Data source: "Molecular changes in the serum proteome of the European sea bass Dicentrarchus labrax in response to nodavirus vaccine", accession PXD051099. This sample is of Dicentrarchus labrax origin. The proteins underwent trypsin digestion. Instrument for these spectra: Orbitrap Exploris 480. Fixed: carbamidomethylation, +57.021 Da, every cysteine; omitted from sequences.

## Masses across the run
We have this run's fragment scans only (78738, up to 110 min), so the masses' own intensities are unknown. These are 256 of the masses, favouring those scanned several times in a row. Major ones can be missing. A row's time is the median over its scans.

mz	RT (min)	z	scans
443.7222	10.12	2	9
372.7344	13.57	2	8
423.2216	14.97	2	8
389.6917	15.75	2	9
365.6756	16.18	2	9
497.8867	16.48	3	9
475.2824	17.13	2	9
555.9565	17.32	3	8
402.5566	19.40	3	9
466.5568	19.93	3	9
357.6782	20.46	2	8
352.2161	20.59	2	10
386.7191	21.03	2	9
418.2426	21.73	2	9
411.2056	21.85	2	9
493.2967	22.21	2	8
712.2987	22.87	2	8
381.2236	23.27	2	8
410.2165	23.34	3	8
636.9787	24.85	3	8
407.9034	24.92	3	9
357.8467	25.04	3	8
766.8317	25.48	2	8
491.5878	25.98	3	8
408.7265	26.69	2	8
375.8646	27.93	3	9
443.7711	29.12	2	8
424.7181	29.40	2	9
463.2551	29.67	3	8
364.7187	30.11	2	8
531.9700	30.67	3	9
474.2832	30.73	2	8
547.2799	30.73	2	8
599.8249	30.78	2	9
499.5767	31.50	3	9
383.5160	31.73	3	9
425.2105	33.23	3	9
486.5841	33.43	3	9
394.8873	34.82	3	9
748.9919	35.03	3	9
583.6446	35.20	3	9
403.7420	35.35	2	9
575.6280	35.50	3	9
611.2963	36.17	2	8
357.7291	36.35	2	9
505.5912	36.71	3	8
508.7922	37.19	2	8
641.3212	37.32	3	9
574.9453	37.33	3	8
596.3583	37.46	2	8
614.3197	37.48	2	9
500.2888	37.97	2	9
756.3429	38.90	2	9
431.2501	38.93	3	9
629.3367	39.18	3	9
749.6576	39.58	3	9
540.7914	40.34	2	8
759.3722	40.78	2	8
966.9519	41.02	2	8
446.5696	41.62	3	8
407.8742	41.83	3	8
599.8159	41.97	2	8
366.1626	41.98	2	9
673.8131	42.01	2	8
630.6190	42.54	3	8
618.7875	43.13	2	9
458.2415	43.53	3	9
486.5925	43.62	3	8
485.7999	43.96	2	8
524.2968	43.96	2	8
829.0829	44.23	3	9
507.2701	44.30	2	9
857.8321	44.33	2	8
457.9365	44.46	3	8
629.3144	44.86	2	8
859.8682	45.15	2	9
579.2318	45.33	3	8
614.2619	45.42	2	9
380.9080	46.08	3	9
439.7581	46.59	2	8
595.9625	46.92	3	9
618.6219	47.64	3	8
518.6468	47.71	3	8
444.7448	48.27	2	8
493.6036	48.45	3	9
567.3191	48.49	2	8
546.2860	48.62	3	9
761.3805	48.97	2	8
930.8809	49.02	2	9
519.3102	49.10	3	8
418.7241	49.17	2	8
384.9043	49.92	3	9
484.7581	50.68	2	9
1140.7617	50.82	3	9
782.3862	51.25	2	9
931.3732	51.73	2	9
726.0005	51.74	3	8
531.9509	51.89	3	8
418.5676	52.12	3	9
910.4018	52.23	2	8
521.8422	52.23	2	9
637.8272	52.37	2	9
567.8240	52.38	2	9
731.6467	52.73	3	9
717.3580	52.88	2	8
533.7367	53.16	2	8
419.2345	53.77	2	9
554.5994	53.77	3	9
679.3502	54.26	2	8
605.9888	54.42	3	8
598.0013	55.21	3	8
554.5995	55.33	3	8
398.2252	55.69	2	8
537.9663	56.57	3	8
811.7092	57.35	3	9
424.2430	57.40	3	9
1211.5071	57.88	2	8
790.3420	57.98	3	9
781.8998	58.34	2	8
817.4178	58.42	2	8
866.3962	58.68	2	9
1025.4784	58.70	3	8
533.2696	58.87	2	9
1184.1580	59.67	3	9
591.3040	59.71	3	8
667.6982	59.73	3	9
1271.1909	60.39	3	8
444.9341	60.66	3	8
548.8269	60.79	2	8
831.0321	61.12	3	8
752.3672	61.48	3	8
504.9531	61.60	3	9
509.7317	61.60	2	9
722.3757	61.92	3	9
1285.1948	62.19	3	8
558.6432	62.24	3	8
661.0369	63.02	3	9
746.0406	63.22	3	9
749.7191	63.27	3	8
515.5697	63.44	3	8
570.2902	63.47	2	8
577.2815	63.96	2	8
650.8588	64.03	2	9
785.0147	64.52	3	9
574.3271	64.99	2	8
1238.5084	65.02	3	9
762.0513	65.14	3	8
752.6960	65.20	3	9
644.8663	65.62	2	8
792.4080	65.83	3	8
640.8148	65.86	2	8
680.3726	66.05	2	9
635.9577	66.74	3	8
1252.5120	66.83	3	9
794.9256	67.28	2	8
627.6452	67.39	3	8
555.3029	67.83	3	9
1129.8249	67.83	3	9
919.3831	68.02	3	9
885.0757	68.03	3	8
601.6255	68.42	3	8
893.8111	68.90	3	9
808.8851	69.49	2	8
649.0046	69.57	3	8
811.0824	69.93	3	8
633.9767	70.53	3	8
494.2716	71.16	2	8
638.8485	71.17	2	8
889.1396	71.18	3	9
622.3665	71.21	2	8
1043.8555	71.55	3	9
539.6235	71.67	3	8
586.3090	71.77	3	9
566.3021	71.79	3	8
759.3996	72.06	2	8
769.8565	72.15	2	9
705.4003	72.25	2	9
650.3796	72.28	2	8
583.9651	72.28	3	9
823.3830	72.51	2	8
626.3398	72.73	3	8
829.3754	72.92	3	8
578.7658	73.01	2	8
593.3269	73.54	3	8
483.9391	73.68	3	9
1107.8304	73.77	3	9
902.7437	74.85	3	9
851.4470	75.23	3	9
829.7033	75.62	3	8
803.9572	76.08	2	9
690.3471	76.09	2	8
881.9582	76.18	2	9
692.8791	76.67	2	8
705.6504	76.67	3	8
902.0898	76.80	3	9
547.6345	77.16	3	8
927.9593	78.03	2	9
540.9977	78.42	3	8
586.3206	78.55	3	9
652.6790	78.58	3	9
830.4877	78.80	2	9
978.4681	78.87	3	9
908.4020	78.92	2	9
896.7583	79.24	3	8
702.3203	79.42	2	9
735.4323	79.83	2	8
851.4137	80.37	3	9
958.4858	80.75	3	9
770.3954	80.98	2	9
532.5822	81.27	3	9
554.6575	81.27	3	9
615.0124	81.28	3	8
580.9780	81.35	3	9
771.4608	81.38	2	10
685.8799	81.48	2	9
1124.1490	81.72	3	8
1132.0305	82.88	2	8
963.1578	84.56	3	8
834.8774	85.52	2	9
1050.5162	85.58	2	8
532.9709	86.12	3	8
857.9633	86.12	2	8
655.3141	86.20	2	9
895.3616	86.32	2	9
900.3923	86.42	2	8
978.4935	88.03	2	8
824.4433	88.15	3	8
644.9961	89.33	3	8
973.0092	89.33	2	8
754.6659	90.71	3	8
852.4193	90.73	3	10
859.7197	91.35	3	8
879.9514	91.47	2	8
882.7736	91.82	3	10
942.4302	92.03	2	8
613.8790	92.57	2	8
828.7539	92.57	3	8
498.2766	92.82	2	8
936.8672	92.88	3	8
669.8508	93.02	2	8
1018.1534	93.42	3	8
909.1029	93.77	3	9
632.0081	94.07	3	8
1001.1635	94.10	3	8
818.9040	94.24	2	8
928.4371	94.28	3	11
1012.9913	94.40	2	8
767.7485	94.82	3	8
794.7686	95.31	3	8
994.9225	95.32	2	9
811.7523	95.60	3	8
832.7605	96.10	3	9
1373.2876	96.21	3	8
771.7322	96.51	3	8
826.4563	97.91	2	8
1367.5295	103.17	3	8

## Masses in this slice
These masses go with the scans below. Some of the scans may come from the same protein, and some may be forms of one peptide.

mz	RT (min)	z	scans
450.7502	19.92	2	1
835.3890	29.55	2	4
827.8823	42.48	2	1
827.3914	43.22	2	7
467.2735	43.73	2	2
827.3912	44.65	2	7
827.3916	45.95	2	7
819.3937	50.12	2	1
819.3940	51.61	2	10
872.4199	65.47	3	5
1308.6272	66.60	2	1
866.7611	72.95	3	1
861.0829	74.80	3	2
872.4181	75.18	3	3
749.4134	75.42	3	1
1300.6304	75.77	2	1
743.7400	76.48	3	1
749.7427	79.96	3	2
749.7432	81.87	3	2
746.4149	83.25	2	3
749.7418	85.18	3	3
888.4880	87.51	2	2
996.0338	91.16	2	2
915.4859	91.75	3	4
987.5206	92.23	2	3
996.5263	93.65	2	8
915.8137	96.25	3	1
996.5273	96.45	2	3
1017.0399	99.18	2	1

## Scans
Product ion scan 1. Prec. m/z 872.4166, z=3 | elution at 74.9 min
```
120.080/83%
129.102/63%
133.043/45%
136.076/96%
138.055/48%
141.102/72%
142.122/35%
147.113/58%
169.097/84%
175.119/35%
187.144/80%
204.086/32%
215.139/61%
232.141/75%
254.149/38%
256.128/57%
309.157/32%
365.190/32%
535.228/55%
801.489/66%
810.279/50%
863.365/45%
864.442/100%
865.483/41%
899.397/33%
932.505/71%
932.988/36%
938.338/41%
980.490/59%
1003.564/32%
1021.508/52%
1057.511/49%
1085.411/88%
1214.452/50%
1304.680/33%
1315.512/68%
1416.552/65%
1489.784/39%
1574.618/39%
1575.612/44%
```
Fragment assignments:
147.11,y1
980.49,y9
1021.51,y19++
215.14,b2
129.10,y1-H2O
254.15,b3-H2O
187.14,a2
120.08,immonium F
133.04,immonium C(cam)
Peptide: ITGCAANSGM[Oxidation]NIAVMKN[Deamidated]GVNMFAVK
How sure: very low
Runners-up: ITGCAANSGMNIAVM[Oxidation]KNGVN[Deamidated]MFAVK (very low); ITGCAANSGM[Oxidation]NIAVMKNGVN[Deamidated]MFAVK (very low)
Same sequence; the site is what is uncertain.

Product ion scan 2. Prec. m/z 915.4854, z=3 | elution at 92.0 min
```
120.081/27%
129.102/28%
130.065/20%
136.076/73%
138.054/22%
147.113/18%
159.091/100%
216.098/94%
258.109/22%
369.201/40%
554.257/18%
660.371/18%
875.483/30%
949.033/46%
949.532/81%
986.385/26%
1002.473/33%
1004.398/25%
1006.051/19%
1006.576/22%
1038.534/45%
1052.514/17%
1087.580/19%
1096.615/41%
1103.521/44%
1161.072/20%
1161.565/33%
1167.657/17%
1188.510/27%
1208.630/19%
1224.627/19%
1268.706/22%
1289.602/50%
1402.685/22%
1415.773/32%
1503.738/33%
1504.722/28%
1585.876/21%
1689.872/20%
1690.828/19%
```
Fragment assignments:
1096.62,y9
1167.66,y10
1268.71,y11
1415.77,y12
1585.88,y14
949.03,y17++
1006.05,y18++
1087.58,y19++
1208.63,y22++
216.10,b2
554.26,b6-NH3
120.08,immonium F
136.08,immonium Y
949.53,y17++ iso1
Peptide: TNIGNAYNPLTGIFTAPVKGLYYTR
How sure: fairly high
Runners-up: none

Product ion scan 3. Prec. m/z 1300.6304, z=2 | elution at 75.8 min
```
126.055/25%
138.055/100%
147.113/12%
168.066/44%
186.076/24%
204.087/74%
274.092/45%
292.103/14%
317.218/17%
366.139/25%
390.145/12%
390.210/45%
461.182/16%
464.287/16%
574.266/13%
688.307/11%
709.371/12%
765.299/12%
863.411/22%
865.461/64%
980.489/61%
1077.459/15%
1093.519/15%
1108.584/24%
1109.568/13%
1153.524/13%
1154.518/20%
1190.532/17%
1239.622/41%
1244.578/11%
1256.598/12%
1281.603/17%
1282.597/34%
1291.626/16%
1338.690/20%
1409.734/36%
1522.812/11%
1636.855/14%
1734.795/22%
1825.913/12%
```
Fragment assignments:
147.11,y1
317.22,y3
464.29,y4
709.37,y6
865.46,y8
980.49,y9
1108.58,y10
1239.62,y11
1338.69,y12
1409.73,y13
1522.81,y14
1636.86,y15
574.27,b6
688.31,b7
1190.53,b12
1734.80,b17
1291.63,precursor-NH3++
390.15,TGCA internal
Peptide: ITGCAANSGMNIAVMKN[Deamidated]GVNMFAVK isolated at M+1
How sure: fairly high
Runners-up: none

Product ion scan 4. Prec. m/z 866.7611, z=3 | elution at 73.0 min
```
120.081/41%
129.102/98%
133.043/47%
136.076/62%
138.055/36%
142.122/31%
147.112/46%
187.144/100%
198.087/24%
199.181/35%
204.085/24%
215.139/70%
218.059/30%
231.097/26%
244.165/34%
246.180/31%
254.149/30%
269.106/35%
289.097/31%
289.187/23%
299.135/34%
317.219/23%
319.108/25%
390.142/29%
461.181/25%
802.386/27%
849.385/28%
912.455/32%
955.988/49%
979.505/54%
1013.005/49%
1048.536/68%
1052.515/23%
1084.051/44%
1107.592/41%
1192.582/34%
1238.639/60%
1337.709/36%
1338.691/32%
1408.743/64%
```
Fragment assignments:
147.11,y1
246.18,y2
317.22,y3
979.51,y9
1107.59,y10
1238.64,y11
1337.71,y12
1408.74,y13
955.99,y18++
1013.01,y19++
1048.54,y20++
1084.05,y21++
1192.58,y23++
215.14,b2
129.10,y1-H2O
254.15,b3-H2O
187.14,a2
244.17,a3
218.06,GC internal
289.10,GCA internal
319.11,TGC internal
390.14,TGCA internal
120.08,immonium F
133.04,immonium C(cam)
Peptide: ITGCAANSGMNIAVMKNGVNMFAVK
How sure: high
Runners-up: none

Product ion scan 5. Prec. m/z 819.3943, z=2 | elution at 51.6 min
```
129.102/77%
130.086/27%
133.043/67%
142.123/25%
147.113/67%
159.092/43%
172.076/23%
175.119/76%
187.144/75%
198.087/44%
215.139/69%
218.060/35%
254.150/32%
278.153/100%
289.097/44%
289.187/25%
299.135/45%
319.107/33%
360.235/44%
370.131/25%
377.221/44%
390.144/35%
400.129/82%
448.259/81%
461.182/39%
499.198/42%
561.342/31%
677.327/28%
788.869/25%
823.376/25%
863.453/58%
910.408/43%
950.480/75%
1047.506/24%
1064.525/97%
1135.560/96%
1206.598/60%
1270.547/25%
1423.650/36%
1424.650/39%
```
Against scan 4, this peptide measures about 960.49 Da lighter. Recurring here: that scan's b2 and y1. Moved by the same mass: that scan's y11 to 278.15 (y2 here), y12 to 377.22 (y3 here), y13 to 448.26 (y4 here).
Fragment assignments:
147.11,y1
278.15,y2
377.22,y3
448.26,y4
561.34,y5
863.45,y8
950.48,y9
1064.53,y10
1135.56,y11
1206.60,y12
1423.65,y14
215.14,b2
129.10,y1-H2O
130.09,y1-NH3
1047.51,y10-NH3
254.15,b3-H2O
187.14,a2
218.06,GC internal
289.10,GCA internal
319.11,TGC internal
390.14,TGCA internal
133.04,immonium C(cam)
1424.65,y14 iso1
Peptide: ITGCAANSGMNIAVMK
How sure: high
Runners-up: none

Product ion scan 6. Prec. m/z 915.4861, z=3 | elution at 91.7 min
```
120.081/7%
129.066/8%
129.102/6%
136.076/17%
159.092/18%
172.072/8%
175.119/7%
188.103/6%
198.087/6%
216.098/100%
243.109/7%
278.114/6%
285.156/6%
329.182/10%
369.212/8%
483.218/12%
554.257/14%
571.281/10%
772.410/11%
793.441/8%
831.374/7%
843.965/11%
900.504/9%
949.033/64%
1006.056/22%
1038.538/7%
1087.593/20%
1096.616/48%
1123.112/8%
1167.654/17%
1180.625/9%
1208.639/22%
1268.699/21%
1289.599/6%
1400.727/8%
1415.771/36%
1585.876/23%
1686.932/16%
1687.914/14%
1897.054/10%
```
The same precursor as scan 2 and at about the same time. Shared peaks include scan 2's y10, y11, y12, y14, y17++, y18++, y19++ and y22++.
Fragment assignments:
175.12,y1
1096.62,y9
1167.65,y10
1268.70,y11
1415.77,y12
1585.88,y14
793.44,y14++
1686.93,y15
843.97,y15++
1897.05,y17
949.03,y17++
1006.06,y18++
1087.59,y19++
1123.11,y20++
1208.64,y22++
216.10,b2
329.18,b3
571.28,b6
198.09,b2-H2O
483.22,b5-NH3
554.26,b6-NH3
188.10,a2
172.07,GN internal
243.11,GNA internal
278.11,YN internal
285.16,NIG internal
369.21,PLTG internal
120.08,immonium F
136.08,immonium Y
Peptide: TNIGNAYNPLTGIFTAPVKGLYYTR
How sure: high
Runners-up: none

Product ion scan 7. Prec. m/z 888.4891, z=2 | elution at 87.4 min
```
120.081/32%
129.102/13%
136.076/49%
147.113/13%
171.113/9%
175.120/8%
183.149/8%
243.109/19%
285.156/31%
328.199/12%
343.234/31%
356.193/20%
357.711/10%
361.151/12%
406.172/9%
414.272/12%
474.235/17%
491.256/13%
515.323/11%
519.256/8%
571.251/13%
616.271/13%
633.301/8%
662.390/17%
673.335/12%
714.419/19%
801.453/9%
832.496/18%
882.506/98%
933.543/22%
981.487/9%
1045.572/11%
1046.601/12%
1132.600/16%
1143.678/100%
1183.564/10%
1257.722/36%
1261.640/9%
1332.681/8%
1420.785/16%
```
Fragment assignments:
147.11,y1
343.23,y3
414.27,y4
515.32,y5
662.39,y6
832.50,y8
933.54,y9
1143.68,y11
1257.72,y12
1420.79,y13
171.11,b2
285.16,b3
356.19,b4
519.26,b5
633.30,b6
129.10,y1-H2O
616.27,b6-NH3
328.20,a4
243.11,GNA internal
406.17,GNAY internal
120.08,immonium F
136.08,immonium Y
Peptide: IGNAYNPLTGIFTAPVK
How sure: high
Runners-up: none

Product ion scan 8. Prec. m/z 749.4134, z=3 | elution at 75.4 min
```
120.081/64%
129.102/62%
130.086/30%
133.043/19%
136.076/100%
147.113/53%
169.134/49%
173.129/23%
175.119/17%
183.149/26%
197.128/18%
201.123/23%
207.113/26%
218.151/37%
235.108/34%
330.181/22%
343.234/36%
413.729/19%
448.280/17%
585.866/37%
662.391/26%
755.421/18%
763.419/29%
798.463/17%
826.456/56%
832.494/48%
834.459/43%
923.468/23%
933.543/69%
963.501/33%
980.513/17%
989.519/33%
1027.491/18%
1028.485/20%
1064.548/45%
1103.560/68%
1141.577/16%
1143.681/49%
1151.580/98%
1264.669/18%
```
Relative to scan 7, this peptide measures about 470.25 Da heavier. Recurring here: that scan's y1, y3, y6, y8, y9 and y11. Shifted by that mass: that scan's b3 to 755.42 (b7 here), b4 to 826.46 (b8 here), b5 to 989.52 (b9 here), b6 to 1103.56 (b10 here).
Fragment assignments:
147.11,y1
343.23,y3
662.39,y6
832.49,y8
933.54,y9
1143.68,y11
755.42,b7
826.46,b8
413.73,b8++
989.52,b9
1103.56,b10
129.10,y1-H2O
130.09,y1-NH3
120.08,b2-NH3++
798.46,a8
169.13,PV-CO internal
197.13,PV internal
136.08,immonium Y
Peptide: VRTNIGNAYNPLTGIFTAPVK
How sure: fairly high
Runners-up: none
Another precursor seems to contribute: FSISTEASLDSTLK/2 at m/z 749.88, with b2 235.11, y4 448.28, y7 763.42, y8 834.46, y9 963.50, y10 1064.55, y11 1151.58, y12 1264.67

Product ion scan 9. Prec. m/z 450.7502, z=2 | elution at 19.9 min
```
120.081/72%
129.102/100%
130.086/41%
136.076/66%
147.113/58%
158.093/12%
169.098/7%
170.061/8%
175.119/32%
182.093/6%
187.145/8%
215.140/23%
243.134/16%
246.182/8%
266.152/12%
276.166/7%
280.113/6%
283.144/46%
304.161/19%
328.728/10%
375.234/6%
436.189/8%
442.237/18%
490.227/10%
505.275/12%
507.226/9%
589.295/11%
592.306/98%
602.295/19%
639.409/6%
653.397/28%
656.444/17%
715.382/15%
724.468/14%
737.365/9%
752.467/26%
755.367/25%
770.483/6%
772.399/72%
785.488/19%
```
Fragment assignments:
175.12,y1
276.17,y2
602.30,y4
715.38,y5
772.40,y6
158.09,y1-NH3
755.37,y6-NH3
169.10,b2-NH3
442.24,precursor-NH3++
136.08,immonium Y
Peptide: KGLYYTR
How sure: high
Runners-up: none

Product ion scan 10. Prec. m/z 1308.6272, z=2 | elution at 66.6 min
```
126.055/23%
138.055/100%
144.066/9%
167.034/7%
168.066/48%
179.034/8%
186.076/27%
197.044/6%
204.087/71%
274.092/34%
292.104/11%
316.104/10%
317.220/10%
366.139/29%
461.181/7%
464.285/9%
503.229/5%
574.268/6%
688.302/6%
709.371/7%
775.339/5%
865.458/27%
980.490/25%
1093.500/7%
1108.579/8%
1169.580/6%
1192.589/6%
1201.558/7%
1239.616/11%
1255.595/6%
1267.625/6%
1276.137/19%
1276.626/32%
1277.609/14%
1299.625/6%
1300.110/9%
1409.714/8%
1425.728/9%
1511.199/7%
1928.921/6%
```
Fragment assignments:
317.22,y3
464.29,y4
709.37,y6
865.46,y8
980.49,y9
1108.58,y10
1255.60,y11
1425.73,y13
503.23,b5
574.27,b6
688.30,b7
775.34,b8
1299.63,precursor-NH3++
Peptide: ITGCAANSGMNIAVM[Oxidation]KN[Deamidated]GVNMFAVK isolated at M+1
How sure: fairly high
Runners-up: none

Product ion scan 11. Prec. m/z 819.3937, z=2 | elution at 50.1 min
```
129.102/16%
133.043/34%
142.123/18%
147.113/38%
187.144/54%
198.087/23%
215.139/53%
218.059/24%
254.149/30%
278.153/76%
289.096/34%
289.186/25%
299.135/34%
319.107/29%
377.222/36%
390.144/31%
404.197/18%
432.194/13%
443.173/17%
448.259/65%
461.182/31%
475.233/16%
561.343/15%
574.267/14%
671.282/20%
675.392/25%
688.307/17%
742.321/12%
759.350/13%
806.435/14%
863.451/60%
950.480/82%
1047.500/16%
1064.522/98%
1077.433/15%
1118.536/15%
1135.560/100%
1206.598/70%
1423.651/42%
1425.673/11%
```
The same precursor as scan 5. Shared peaks include that scan's y4, y5, y8, y9, y10, y11, y12 and y14.
Fragment assignments:
147.11,y1
278.15,y2
377.22,y3
448.26,y4
561.34,y5
675.39,y6
863.45,y8
950.48,y9
1064.52,y10
1135.56,y11
1206.60,y12
1423.65,y14
215.14,b2
432.19,b4
574.27,b6
688.31,b7
129.10,y1-H2O
1047.50,y10-NH3
1118.54,y11-NH3
254.15,b3-H2O
671.28,b7-NH3
187.14,a2
404.20,a4
218.06,GC internal
289.10,GCA internal
319.11,TGC internal
390.14,TGCA internal
133.04,immonium C(cam)
Peptide: ITGCAANSGMNIAVMK
How sure: high
Runners-up: none

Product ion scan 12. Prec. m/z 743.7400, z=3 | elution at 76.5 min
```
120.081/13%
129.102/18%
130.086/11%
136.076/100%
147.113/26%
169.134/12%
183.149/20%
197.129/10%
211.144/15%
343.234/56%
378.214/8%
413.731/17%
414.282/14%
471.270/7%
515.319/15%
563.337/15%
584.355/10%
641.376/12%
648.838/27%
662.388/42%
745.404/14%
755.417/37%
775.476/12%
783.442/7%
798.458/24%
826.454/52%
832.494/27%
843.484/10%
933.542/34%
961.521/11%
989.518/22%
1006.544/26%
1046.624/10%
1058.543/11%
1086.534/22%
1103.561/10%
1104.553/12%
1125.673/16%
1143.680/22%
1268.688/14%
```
Against scan 8, this peptide measures about 17.02 Da lighter. Recurring here: scan 8's b8++, b9, y1, y3, y6, y8, y9 and y11. Moved by the same mass: scan 8's b10 to 1086.53.
Fragment assignments:
147.11,y1
343.23,y3
515.32,y5
662.39,y6
775.48,y7
832.49,y8
933.54,y9
1046.62,y10
1143.68,y11
471.27,b4
584.36,b5
641.38,b6
755.42,b7
378.21,b7++
826.45,b8
413.73,b8++
989.52,b9
1086.53,b10
648.84,b12++
129.10,y1-H2O
130.09,y1-NH3
1125.67,y11-H2O
563.34,y11-H2O++
120.08,b2-NH3++
798.46,a8
961.52,a9
1058.54,a10
169.13,PV-CO internal
183.15,PL-CO internal
197.13,PV internal
211.14,PL internal
136.08,immonium Y
Peptide: VRTNIGNAYN[Ammonia-loss]PLTGIFTAPVK
How sure: medium
Runners-up: none

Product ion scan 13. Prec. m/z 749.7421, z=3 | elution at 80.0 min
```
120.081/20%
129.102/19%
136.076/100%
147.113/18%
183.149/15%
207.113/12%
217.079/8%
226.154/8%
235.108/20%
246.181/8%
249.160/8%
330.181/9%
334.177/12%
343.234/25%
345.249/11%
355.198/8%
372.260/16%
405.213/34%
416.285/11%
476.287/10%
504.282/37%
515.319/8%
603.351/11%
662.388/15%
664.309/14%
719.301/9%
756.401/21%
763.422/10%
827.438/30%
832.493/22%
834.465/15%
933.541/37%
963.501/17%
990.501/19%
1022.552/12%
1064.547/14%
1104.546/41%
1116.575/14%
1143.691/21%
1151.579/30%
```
Compared with scan 8, this peptide measures about 0.99 Da heavier. Recurring here: that scan's y1, y3, y6, y8 and y9. Shifted by that mass: that scan's b7 to 756.40, b8 to 827.44, b9 to 990.50, b10 to 1104.55.
Fragment assignments:
147.11,y1
246.18,y2
343.23,y3
515.32,y5
662.39,y6
832.49,y8
933.54,y9
756.40,b7
827.44,b8
990.50,b9
1104.55,b10
129.10,y1-H2O
249.16,y5-H2O++
120.08,b2-NH3++
405.21,b8-H2O++
207.11,AY-CO internal
235.11,AY internal
136.08,immonium Y
Peptide: VRTNIGN[Deamidated]AYNPLTGIFTAPVK
How sure: low
Runners-up: VRTN[Deamidated]IGNAYNPLTGIFTAPVK (low)
Same sequence; the site is what is uncertain.

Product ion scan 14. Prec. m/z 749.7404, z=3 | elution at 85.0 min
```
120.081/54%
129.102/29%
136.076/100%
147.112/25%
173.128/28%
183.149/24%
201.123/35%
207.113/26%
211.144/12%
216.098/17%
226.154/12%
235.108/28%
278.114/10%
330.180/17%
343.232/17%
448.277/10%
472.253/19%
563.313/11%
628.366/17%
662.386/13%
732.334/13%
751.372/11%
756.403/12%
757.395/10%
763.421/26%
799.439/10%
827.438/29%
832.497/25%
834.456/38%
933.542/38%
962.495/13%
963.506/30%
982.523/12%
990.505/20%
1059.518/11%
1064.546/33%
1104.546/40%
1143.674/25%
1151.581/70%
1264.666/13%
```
Against scan 8, the neutral mass is about 0.98 Da heavier. Recurring here: that scan's y1, y3, y6, y8, y9 and y11. Moved by the same mass: scan 8's b7 to 756.40, b8 to 827.44, b9 to 990.51, b10 to 1104.55.
Fragment assignments:
147.11,y1
343.23,y3
662.39,y6
832.50,y8
933.54,y9
1143.67,y11
472.25,b4
756.40,b7
827.44,b8
990.51,b9
1104.55,b10
129.10,y1-H2O
120.08,b2-NH3++
799.44,a8
183.15,PL-CO internal
207.11,AY-CO internal
211.14,PL internal
235.11,AY internal
278.11,YN internal
136.08,immonium Y
Peptide: VRTN[Deamidated]IGNAYNPLTGIFTAPVK
How sure: fairly high
Runners-up: VRTNIGN[Deamidated]AYNPLTGIFTAPVK (very low)
Same sequence; the site is what is uncertain.

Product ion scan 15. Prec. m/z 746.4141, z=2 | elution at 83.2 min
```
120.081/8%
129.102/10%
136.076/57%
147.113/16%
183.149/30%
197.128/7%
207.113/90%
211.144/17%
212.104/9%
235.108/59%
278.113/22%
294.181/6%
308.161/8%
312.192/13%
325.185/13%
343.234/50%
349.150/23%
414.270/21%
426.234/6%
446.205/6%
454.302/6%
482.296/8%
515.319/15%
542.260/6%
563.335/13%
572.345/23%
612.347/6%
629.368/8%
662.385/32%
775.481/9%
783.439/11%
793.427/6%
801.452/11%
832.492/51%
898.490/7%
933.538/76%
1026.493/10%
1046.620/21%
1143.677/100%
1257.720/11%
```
Compared with scan 7, this peptide measures about 284.15 Da lighter. The peaks in common include scan 7's y3, y4, y5, y6, y8, y9, y11 and y12. Moved by the same mass: scan 7's b5 to 235.11 (b2 here), b6 to 349.15 (b3 here).
Fragment assignments:
147.11,y1
343.23,y3
414.27,y4
515.32,y5
662.39,y6
832.49,y8
933.54,y9
1046.62,y10
1143.68,y11
572.35,y11++
1257.72,y12
629.37,y12++
235.11,b2
349.15,b3
446.21,b4
129.10,y1-H2O
563.34,y11-H2O++
542.26,b5-NH3
207.11,a2
183.15,PL-CO internal
197.13,PV internal
211.14,PL internal
212.10,NP internal
278.11,YN internal
294.18,PLT-H2O internal
312.19,PLT internal
325.19,NPL internal
426.23,NPLT internal
482.30,PLTGI internal
120.08,immonium F
136.08,immonium Y
Peptide: AYNPLTGIFTAPVK
How sure: high
Runners-up: none

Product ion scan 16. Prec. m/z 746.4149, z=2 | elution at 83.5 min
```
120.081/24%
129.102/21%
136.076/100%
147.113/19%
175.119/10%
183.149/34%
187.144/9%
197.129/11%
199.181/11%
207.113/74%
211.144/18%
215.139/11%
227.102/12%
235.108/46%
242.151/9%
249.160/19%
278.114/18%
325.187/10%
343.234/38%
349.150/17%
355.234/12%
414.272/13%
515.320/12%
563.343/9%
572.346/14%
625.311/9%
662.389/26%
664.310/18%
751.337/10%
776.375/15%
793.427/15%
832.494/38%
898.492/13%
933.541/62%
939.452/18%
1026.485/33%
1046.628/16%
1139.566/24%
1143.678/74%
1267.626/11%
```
Same precursor as scan 15 and at about the same time. Recurring here: scan 15's y4, y5, y6, y8, y9, y10, y11 and y11++.
Fragment assignments:
147.11,y1
343.23,y3
414.27,y4
515.32,y5
662.39,y6
832.49,y8
933.54,y9
1046.63,y10
1143.68,y11
572.35,y11++
235.11,b2
349.15,b3
129.10,y1-H2O
563.34,y11-H2O++
207.11,a2
183.15,PL-CO internal
187.14,LT-CO internal
197.13,PV internal
211.14,PL internal
215.14,LT internal
278.11,YN internal
325.19,NPL internal
120.08,immonium F
136.08,immonium Y
Peptide: AYNPLTGIFTAPVK
How sure: high
Runners-up: none

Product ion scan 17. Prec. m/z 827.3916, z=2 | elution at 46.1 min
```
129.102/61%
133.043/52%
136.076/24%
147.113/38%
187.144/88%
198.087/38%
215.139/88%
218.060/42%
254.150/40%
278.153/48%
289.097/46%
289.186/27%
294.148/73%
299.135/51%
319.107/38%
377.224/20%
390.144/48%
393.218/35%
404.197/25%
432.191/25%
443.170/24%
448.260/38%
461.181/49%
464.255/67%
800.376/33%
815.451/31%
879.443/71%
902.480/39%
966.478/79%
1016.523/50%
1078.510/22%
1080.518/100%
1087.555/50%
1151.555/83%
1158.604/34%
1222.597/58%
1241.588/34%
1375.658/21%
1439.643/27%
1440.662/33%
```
Against scan 5, this peptide measures about 15.99 Da heavier. The peaks in common include that scan's b2, y1, y2, y3 and y4. Shifted by that mass: scan 5's y8 to 879.44, y9 to 966.48, y10 to 1080.52, y11 to 1151.56, y12 to 1222.60.
Fragment assignments:
147.11,y1
278.15,y2
377.22,y3
448.26,y4
879.44,y8
966.48,y9
1080.52,y10
1151.56,y11
1222.60,y12
1439.64,y14
215.14,b2
432.19,b4
129.10,y1-H2O
902.48,y9-CH4SO
1016.52,y10-CH4SO
1087.56,y11-CH4SO
254.15,b3-H2O
187.14,a2
404.20,a4
218.06,GC internal
289.10,GCA internal
319.11,TGC internal
390.14,TGCA internal
133.04,immonium C(cam)
Peptide: ITGCAANSGM[Oxidation]NIAVMK
How sure: low
Runners-up: ITGCAANSGMNIAVM[Oxidation]K (very low)
Same sequence; the site is what is uncertain.

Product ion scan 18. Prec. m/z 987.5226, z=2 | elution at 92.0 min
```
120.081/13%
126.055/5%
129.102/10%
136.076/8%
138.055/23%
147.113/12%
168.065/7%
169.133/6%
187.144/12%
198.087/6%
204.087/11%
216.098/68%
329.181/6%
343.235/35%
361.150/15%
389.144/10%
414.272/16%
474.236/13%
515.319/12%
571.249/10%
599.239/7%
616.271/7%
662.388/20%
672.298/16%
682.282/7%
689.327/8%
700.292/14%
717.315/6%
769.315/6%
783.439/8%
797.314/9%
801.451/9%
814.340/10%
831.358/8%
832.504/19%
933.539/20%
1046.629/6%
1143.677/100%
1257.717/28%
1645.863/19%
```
Compared with scan 7, this peptide measures about 198.07 Da heavier. Shared peaks include that scan's y3, y4, y5, y6, y8, y9, y11 and y12. Shifted by that mass: that scan's b5 to 717.32 (b7 here), b6 to 831.36 (b8 here).
Fragment assignments:
147.11,y1
343.24,y3
414.27,y4
515.32,y5
662.39,y6
832.50,y8
933.54,y9
1046.63,y10
1143.68,y11
1257.72,y12
1645.86,y16
216.10,b2
329.18,b3
717.32,b7
831.36,b8
129.10,y1-H2O
198.09,b2-H2O
700.29,b7-NH3
814.34,b8-NH3
689.33,a7
389.14,GN[Ammonia-loss]AY internal
120.08,immonium F
136.08,immonium Y
Peptide: TNIGN[Ammonia-loss]AYNPLTGIFTAPVK
How sure: medium
Runners-up: none

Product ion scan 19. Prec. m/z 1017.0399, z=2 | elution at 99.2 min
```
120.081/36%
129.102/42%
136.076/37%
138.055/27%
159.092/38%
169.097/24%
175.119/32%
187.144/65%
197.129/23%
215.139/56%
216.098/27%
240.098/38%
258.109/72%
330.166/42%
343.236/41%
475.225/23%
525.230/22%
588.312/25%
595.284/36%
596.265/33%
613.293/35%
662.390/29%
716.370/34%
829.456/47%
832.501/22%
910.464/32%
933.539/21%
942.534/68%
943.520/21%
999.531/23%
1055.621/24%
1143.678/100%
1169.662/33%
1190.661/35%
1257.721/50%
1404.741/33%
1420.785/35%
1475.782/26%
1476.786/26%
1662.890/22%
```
Relative to scan 8, the neutral mass is about 213.15 Da lighter. The peaks in common include scan 8's y3, y6, y8, y9 and y11. Shifted by that mass: scan 8's b8 to 613.29 (b6 here).
Fragment assignments:
343.24,y3
662.39,y6
832.50,y8
933.54,y9
1143.68,y11
1257.72,y12
1420.79,y13
1662.89,y16
258.11,b2
613.29,b6
129.10,y1-H2O
240.10,b2-H2O
525.23,b5-NH3
595.28,b6-H2O
596.27,b6-NH3
169.10,AP internal
187.14,LT-CO internal
197.13,PV internal
215.14,LT internal
120.08,immonium F
136.08,immonium Y
Peptide: [Acetyl]-TNIGNAYNPLTGIFTAPVK
How sure: low
Runners-up: none

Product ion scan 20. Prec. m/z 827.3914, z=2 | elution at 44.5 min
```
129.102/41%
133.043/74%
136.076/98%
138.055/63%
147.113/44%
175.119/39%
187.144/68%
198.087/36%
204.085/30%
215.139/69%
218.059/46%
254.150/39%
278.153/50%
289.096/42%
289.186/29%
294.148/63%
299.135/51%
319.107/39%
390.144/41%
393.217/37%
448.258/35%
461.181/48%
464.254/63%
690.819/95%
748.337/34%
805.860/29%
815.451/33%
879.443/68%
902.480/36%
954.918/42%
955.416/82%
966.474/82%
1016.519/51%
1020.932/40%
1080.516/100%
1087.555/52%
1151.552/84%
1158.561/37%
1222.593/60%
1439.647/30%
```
Against scan 5, the neutral mass is about 15.99 Da heavier. Shared peaks include that scan's b2 and y1. Moved by the same mass: scan 5's y2 to 294.15, y3 to 393.22, y4 to 464.25, y8 to 879.44, y9 to 966.47.
Fragment assignments:
147.11,y1
294.15,y2
393.22,y3
464.25,y4
879.44,y8
966.47,y9
1080.52,y10
1151.55,y11
1222.59,y12
1439.65,y14
215.14,b2
129.10,y1-H2O
902.48,y9-CH4SO
1016.52,y10-CH4SO
1087.56,y11-CH4SO
254.15,b3-H2O
187.14,a2
289.10,GCA internal
319.11,TGC internal
390.14,TGCA internal
133.04,immonium C(cam)
Peptide: ITGCAANSGMNIAVM[Oxidation]K
How sure: medium
Runners-up: ITGCAANSGM[Oxidation]NIAVMK (very low)
Same sequence; the site is what is uncertain.

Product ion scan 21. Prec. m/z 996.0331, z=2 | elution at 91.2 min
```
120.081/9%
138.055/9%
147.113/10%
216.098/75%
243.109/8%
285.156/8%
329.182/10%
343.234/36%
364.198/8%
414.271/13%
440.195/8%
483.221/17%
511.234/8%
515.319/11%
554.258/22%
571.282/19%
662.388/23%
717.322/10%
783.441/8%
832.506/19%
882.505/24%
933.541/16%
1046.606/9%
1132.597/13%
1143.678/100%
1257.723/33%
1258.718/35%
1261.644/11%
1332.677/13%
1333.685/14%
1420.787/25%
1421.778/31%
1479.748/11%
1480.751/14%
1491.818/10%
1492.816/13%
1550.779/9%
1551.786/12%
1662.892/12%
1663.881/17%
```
Relative to scan 7, this peptide measures about 215.09 Da heavier. Recurring here: that scan's y3, y4, y5, y6, y9, y11, y12 and y13. Moved by the same mass: scan 7's b4 to 571.28 (b6 here).
Fragment assignments:
147.11,y1
343.23,y3
414.27,y4
515.32,y5
662.39,y6
933.54,y9
1143.68,y11
1257.72,y12
1420.79,y13
1491.82,y14
1662.89,y16
216.10,b2
329.18,b3
571.28,b6
483.22,b5-NH3
554.26,b6-NH3
717.32,b7-NH3
243.11,GNA internal
285.16,NIG internal
120.08,immonium F
1258.72,y12 iso1
1492.82,y14 iso1
1663.88,y16 iso1
Peptide: TNIGNAYNPLTGIFTAPVK
How sure: high
Runners-up: none

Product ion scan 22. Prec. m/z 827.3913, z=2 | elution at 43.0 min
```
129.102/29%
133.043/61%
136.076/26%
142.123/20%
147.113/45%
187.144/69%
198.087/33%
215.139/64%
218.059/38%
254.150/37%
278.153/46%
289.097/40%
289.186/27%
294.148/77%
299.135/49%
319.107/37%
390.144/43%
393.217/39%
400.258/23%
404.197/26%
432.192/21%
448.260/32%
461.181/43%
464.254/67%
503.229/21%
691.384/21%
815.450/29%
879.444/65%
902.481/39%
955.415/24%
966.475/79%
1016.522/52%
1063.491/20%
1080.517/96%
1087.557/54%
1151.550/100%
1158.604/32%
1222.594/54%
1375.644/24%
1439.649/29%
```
Compared with scan 5, this peptide measures about 15.99 Da heavier. Shared peaks include that scan's b2 and y1. Moved by the same mass: that scan's y2 to 294.15, y3 to 393.22, y4 to 464.25, y8 to 879.44, y9 to 966.48.
Fragment assignments:
147.11,y1
294.15,y2
393.22,y3
464.25,y4
691.38,y6
879.44,y8
966.48,y9
1080.52,y10
1151.55,y11
1222.59,y12
1439.65,y14
215.14,b2
432.19,b4
503.23,b5
129.10,y1-H2O
400.26,y4-CH4SO
815.45,y8-CH4SO
902.48,y9-CH4SO
1016.52,y10-CH4SO
1063.49,y10-NH3
1087.56,y11-CH4SO
1375.64,y14-CH4SO
254.15,b3-H2O
187.14,a2
404.20,a4
218.06,GC internal
289.10,GCA internal
319.11,TGC internal
390.14,TGCA internal
133.04,immonium C(cam)
Peptide: ITGCAANSGMNIAVM[Oxidation]K
How sure: high
Runners-up: none

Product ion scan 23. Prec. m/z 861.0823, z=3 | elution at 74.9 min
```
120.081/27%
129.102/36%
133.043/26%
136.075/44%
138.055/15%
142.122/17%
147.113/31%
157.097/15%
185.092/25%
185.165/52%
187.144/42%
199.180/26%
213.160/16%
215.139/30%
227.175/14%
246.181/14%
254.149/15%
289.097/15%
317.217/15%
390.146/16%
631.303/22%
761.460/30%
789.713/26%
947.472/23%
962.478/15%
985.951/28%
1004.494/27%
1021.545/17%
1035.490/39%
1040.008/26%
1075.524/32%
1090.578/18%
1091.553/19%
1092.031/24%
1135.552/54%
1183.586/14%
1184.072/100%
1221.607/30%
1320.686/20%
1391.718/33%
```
Fragment assignments:
147.11,y1
246.18,y2
317.22,y3
962.48,y9
1090.58,y10
1221.61,y11
1320.69,y12
1391.72,y13
947.47,y18++
1004.49,y19++
1040.01,y20++
1075.52,y21++
1184.07,y23++
215.14,b2
129.10,y1-H2O
254.15,b3-H2O
187.14,a2
157.10,GV internal
289.10,GCA internal
390.15,TGCA internal
120.08,immonium F
133.04,immonium C(cam)
Peptide: ITGCAANSGMNIAVMKN[Ammonia-loss]GVNMFAVK
How sure: very low
Runners-up: ITGCAANSGMNIAVMKNGVN[Ammonia-loss]MFAVK (very low)
Same sequence; the site is what is uncertain.

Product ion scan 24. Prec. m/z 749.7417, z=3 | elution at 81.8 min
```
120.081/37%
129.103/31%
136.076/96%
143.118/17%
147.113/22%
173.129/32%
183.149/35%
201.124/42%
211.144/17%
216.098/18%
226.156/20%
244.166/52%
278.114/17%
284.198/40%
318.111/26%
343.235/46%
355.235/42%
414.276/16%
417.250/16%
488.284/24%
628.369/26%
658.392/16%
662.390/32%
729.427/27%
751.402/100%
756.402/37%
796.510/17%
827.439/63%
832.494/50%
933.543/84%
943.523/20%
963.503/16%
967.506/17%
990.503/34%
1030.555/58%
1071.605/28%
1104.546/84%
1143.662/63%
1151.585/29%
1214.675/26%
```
The same precursor as scan 14, but 3 min earlier. A modification may sit on another residue here, which would move the fragments between the two sites. The peaks in common include scan 14's b8, b9, b10, y1, y3, y6, y8 and y9.
Fragment assignments:
147.11,y1
343.24,y3
414.28,y4
662.39,y6
832.49,y8
933.54,y9
756.40,b7
827.44,b8
990.50,b9
1104.55,b10
129.10,y1-H2O
120.08,b2-NH3++
183.15,PL-CO internal
211.14,PL internal
216.10,TN internal
278.11,YN internal
136.08,immonium Y
Peptide: VRTNIGN[Deamidated]AYNPLTGIFTAPVK
How sure: low
Runners-up: VRTN[Deamidated]IGNAYNPLTGIFTAPVK (very low)
Same sequence; the site is what is uncertain.

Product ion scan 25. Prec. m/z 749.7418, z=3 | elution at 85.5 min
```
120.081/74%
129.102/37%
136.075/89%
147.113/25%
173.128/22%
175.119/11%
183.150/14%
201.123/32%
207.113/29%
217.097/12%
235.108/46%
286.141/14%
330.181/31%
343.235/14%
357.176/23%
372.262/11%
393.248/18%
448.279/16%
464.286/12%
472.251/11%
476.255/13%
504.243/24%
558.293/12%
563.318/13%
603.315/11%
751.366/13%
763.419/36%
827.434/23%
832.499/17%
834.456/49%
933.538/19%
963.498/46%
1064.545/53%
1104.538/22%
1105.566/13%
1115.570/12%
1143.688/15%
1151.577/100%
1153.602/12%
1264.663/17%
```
Fragment assignments:
147.11,y1
343.24,y3
832.50,y8
933.54,y9
1143.69,y11
472.25,b4
827.43,b8
1104.54,b10
129.10,y1-H2O
120.08,b2-NH3++
286.14,N[Deamidated]IG internal
136.08,immonium Y
Peptide: VRTN[Deamidated]IGNAYNPLTGIFTAPVK
How sure: very low
Runners-up: none

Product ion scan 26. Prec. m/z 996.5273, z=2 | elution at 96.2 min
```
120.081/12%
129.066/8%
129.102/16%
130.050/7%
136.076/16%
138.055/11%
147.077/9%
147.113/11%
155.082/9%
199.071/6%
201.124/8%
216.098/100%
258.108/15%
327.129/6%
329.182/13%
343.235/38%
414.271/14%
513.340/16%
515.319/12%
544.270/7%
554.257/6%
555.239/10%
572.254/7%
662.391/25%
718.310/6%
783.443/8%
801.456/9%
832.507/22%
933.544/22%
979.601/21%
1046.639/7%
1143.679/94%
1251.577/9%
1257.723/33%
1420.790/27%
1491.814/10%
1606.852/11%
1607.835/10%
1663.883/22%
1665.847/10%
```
Compared with scan 21, the neutral mass is about 0.99 Da heavier. The peaks in common include scan 21's y4, y5, y6, y9, y11, y12, y13 and y14. Moved by the same mass: that scan's y16 to 1663.88.
Fragment assignments:
147.11,y1
343.24,y3
414.27,y4
515.32,y5
662.39,y6
933.54,y9
1046.64,y10
1143.68,y11
1257.72,y12
1420.79,y13
1491.81,y14
1606.85,y15
1663.88,y16
216.10,b2
329.18,b3
129.10,y1-H2O
199.07,b2-NH3
554.26,b6-H2O
555.24,b6-NH3
718.31,b7-NH3
120.08,immonium F
136.08,immonium Y
Peptide: TNIGN[Deamidated]AYNPLTGIFTAPVK
How sure: high
Runners-up: none

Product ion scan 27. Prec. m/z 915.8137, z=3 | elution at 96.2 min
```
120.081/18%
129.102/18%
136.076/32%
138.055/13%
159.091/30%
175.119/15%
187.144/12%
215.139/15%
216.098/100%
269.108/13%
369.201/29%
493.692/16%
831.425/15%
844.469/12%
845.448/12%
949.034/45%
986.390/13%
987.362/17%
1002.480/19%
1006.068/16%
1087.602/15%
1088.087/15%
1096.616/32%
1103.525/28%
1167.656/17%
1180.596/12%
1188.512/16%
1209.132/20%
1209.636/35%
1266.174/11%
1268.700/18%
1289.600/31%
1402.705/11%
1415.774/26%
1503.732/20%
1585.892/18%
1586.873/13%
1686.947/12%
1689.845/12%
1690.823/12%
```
Relative to scan 6, the neutral mass is about 0.98 Da heavier. Recurring here: that scan's y10, y11, y12, y14, y15, y17++, y18++ and y19++. Shifted by that mass, divided by the ion's charge: that scan's y22++ to 1209.13.
Fragment assignments:
175.12,y1
1096.62,y9
1167.66,y10
1268.70,y11
1415.77,y12
1585.89,y14
1686.95,y15
949.03,y17++
1006.07,y18++
1087.60,y19++
1180.60,y21++
1209.13,y22++
216.10,b2
187.14,LT-CO internal
215.14,LT internal
120.08,immonium F
136.08,immonium Y
1209.64,y22++ iso1
Peptide: TNIGN[Deamidated]AYNPLTGIFTAPVKGLYYTR
How sure: medium
Runners-up: TNIGNAYN[Deamidated]PLTGIFTAPVKGLYYTR (very low)
Same sequence; the site is what is uncertain.

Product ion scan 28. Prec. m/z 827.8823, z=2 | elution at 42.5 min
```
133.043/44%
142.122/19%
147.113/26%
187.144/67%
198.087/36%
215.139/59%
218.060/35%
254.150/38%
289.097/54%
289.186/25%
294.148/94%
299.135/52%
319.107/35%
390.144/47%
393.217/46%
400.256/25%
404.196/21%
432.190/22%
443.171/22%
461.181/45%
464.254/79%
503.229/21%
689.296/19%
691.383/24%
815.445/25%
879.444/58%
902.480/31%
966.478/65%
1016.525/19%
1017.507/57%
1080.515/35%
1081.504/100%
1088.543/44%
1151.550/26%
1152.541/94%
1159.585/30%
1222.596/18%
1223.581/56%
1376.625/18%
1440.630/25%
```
Compared with scan 22, this peptide measures about 0.98 Da heavier. Shared peaks include that scan's b5, y1, y2, y3, y4, y6, y8 and y9. Moved by the same mass: that scan's y10 to 1081.50, y11 to 1152.54, y12 to 1223.58, y14 to 1440.63.
Fragment assignments:
147.11,y1
294.15,y2
393.22,y3
464.25,y4
691.38,y6
879.44,y8
966.48,y9
1081.50,y10
1152.54,y11
1223.58,y12
1440.63,y14
215.14,b2
432.19,b4
503.23,b5
689.30,b7
400.26,y4-CH4SO
815.45,y8-CH4SO
902.48,y9-CH4SO
1017.51,y10-CH4SO
1088.54,y11-CH4SO
1159.59,y12-CH4SO
1376.63,y14-CH4SO
254.15,b3-H2O
187.14,a2
404.20,a4
218.06,GC internal
289.10,GCA internal
319.11,TGC internal
390.14,TGCA internal
133.04,immonium C(cam)
Peptide: ITGCAAN[Deamidated]SGMNIAVM[Oxidation]K
How sure: high
Runners-up: none

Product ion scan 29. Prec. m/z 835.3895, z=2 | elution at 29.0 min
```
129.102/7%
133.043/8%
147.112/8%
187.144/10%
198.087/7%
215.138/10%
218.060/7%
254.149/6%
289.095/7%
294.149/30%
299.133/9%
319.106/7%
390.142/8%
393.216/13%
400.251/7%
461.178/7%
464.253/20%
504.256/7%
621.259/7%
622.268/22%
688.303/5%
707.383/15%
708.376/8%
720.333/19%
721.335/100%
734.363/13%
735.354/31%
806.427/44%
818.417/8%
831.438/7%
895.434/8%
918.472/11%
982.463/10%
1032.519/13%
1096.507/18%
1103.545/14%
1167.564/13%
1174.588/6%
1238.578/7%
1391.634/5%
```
Against scan 22, the neutral mass is about 16.00 Da heavier. Shared peaks include that scan's b2, y1, y2, y3 and y4. Moved by the same mass: that scan's y8 to 895.43, y9 to 982.46, y10 to 1096.51, y11 to 1167.56, y12 to 1238.58.
Fragment assignments:
147.11,y1
294.15,y2
393.22,y3
464.25,y4
895.43,y8
982.46,y9
1096.51,y10
1167.56,y11
1238.58,y12
215.14,b2
688.30,b7
129.10,y1-H2O
400.25,y4-CH4SO
831.44,y8-CH4SO
918.47,y9-CH4SO
1103.55,y11-CH4SO
1174.59,y12-CH4SO
1391.63,y14-CH4SO
254.15,b3-H2O
187.14,a2
289.10,GCA internal
319.11,TGC internal
390.14,TGCA internal
133.04,immonium C(cam)
Peptide: ITGCAANSGM[Oxidation]NIAVM[Oxidation]K
How sure: high
Runners-up: none

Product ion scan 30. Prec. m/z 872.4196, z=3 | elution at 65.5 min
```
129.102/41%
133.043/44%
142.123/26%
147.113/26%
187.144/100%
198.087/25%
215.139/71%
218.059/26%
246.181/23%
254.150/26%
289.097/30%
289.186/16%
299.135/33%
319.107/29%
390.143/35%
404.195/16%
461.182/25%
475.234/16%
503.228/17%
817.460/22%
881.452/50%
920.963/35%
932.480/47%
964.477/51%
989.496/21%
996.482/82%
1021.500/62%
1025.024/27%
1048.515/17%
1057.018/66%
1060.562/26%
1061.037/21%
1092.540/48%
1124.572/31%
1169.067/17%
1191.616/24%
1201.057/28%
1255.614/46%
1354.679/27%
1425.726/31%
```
Against scan 28, this peptide measures about 960.49 Da heavier. Shared peaks include scan 28's b2, b5 and y1.
Fragment assignments:
147.11,y1
246.18,y2
881.45,y8
996.48,y9
1124.57,y10
1255.61,y11
1354.68,y12
1425.73,y13
920.96,y17++
964.48,y18++
1021.50,y19++
1057.02,y20++
1092.54,y21++
1201.06,y23++
215.14,b2
503.23,b5
129.10,y1-H2O
817.46,y8-CH4SO
932.48,y9-CH4SO
1191.62,y11-CH4SO
989.50,y19-CH4SO++
1048.52,y20-NH3++
1169.07,y23-CH4SO++
254.15,b3-H2O
187.14,a2
475.23,a5
218.06,GC internal
289.10,GCA internal
319.11,TGC internal
390.14,TGCA internal
133.04,immonium C(cam)
Peptide: ITGCAANSGMNIAVMKN[Deamidated]GVNM[Oxidation]FAVK
How sure: high
Runners-up: none

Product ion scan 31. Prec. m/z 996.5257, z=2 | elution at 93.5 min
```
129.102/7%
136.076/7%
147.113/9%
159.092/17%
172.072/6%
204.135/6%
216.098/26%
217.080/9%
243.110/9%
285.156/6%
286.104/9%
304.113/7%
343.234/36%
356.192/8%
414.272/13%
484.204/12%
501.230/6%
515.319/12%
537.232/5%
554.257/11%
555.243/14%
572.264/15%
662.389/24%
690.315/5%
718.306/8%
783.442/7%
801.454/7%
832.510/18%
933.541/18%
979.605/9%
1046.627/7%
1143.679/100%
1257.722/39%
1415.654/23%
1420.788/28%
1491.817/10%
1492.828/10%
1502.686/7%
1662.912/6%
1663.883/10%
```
The same precursor as scan 26, but 3 min earlier. A modification may sit on another residue here, which would move the fragments between the two sites. Recurring here: that scan's y5, y6, y9, y10, y11, y12, y13 and y14.
Fragment assignments:
147.11,y1
343.23,y3
414.27,y4
515.32,y5
662.39,y6
933.54,y9
1046.63,y10
1143.68,y11
1257.72,y12
1420.79,y13
1491.82,y14
217.08,b2
501.23,b5
572.26,b6
129.10,y1-H2O
484.20,b5-NH3
554.26,b6-H2O
555.24,b6-NH3
718.31,b7-NH3
172.07,GN internal
243.11,GNA internal
285.16,IGN internal
356.19,IGNA internal
136.08,immonium Y
1492.83,y14 iso1
Peptide: TN[Deamidated]IGNAYNPLTGIFTAPVK
How sure: low
Runners-up: TNIGN[Deamidated]AYNPLTGIFTAPVK (very low)
Same sequence; the site is what is uncertain.

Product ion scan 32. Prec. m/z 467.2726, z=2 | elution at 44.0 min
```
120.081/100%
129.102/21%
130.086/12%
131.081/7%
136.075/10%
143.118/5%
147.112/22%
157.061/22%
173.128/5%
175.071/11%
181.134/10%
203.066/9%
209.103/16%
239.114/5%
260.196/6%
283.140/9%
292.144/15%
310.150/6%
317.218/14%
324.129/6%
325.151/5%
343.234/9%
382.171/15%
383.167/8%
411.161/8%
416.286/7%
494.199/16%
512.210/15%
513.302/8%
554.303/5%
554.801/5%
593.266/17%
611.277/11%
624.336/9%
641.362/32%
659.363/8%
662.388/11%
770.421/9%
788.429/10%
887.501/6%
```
Relative to scan 15, this peptide measures about 558.28 Da lighter. Recurring here: scan 15's y1, y3 and y6.
Fragment assignments:
147.11,y1
343.23,y3
662.39,y6
129.10,y1-H2O
130.09,y1-NH3
131.08,a2
120.08,immonium F
Peptide: TGIFTAPVK
How sure: low
Runners-up: none

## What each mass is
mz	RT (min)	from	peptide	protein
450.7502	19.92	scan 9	KGLYYTR	C1q domain-containing protein (A0A8C4E9R9)
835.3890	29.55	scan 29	ITGCAANSGM[Oxidation]NIAVM[Oxidation]K	C1q domain-containing protein (A0A8C4E9R9)
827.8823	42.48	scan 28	ITGCAAN[Deamidated]SGMNIAVM[Oxidation]K	C1q domain-containing protein (A0A8C4E9R9)
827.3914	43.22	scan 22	ITGCAANSGMNIAVM[Oxidation]K	C1q domain-containing protein (A0A8C4E9R9)
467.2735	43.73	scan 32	TGIFTAPVK (uncertain)	C1q domain-containing protein (A0A8C4E9R9), if the peptide is right
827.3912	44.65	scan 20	ITGCAANSGMNIAVM[Oxidation]K (site uncertain)	C1q domain-containing protein (A0A8C4E9R9)
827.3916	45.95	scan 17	ITGCAANSGM[Oxidation]NIAVMK (site uncertain)	C1q domain-containing protein (A0A8C4E9R9)
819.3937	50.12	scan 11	ITGCAANSGMNIAVMK	C1q domain-containing protein (A0A8C4E9R9)
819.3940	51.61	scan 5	ITGCAANSGMNIAVMK	C1q domain-containing protein (A0A8C4E9R9)
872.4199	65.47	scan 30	ITGCAANSGMNIAVMKN[Deamidated]GVNM[Oxidation]FAVK	C1q domain-containing protein (A0A8C4E9R9)
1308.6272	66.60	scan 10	ITGCAANSGMNIAVM[Oxidation]KN[Deamidated]GVNMFAVK isolated at M+1	C1q domain-containing protein (A0A8C4E9R9)
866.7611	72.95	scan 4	ITGCAANSGMNIAVMKNGVNMFAVK	C1q domain-containing protein (A0A8C4E9R9)
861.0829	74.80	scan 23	ITGCAANSGMNIAVMKN[Ammonia-loss]GVNMFAVK (only a guess)	C1q domain-containing protein (A0A8C4E9R9), if the peptide is right
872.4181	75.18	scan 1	ITGCAANSGM[Oxidation]NIAVMKN[Deamidated]GVNMFAVK (only a guess)	C1q domain-containing protein (A0A8C4E9R9), if the peptide is right
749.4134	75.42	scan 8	VRTNIGNAYNPLTGIFTAPVK	C1q domain-containing protein (A0A8C4E9R9)
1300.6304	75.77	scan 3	ITGCAANSGMNIAVMKN[Deamidated]GVNMFAVK isolated at M+1	C1q domain-containing protein (A0A8C4E9R9)
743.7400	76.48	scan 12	VRTNIGNAYN[Ammonia-loss]PLTGIFTAPVK (uncertain)	C1q domain-containing protein (A0A8C4E9R9), if the peptide is right
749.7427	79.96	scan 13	VRTNIGN[Deamidated]AYNPLTGIFTAPVK (site uncertain)	C1q domain-containing protein (A0A8C4E9R9)
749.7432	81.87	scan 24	VRTNIGN[Deamidated]AYNPLTGIFTAPVK (site uncertain)	C1q domain-containing protein (A0A8C4E9R9)
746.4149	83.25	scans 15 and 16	AYNPLTGIFTAPVK	C1q domain-containing protein (A0A8C4E9R9)
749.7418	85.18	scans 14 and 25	VRTN[Deamidated]IGNAYNPLTGIFTAPVK (site uncertain)	C1q domain-containing protein (A0A8C4E9R9)
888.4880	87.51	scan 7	IGNAYNPLTGIFTAPVK	C1q domain-containing protein (A0A8C4E9R9)
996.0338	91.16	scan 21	TNIGNAYNPLTGIFTAPVK	C1q domain-containing protein (A0A8C4E9R9)
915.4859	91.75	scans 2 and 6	TNIGNAYNPLTGIFTAPVKGLYYTR	C1q domain-containing protein (A0A8C4E9R9)
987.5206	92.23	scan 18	TNIGN[Ammonia-loss]AYNPLTGIFTAPVK (uncertain)	C1q domain-containing protein (A0A8C4E9R9), if the peptide is right
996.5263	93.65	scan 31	TN[Deamidated]IGNAYNPLTGIFTAPVK (site uncertain)	C1q domain-containing protein (A0A8C4E9R9)
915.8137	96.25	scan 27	TNIGN[Deamidated]AYNPLTGIFTAPVKGLYYTR (site uncertain)	C1q domain-containing protein (A0A8C4E9R9)
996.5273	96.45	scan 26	TNIGN[Deamidated]AYNPLTGIFTAPVK	C1q domain-containing protein (A0A8C4E9R9)
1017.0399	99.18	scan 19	[Acetyl]-TNIGNAYNPLTGIFTAPVK (uncertain)	C1q domain-containing protein (A0A8C4E9R9), if the peptide is right

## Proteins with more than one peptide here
- Scans 2, 3, 4, 5, 6, 7, 8, 9, 10, 11, 13, 14, 15, 16, 17, 20, 21, 22, 24, 26, 27, 28, 29, 30 and 31: 8 peptides of C1q domain-containing protein (LOC127368403, A0A8C4E9R9). These scans cover residues 81-132 of its 182 residues. Scans 1, 12, 18, 19, 23, 25 and 32 may belong here too.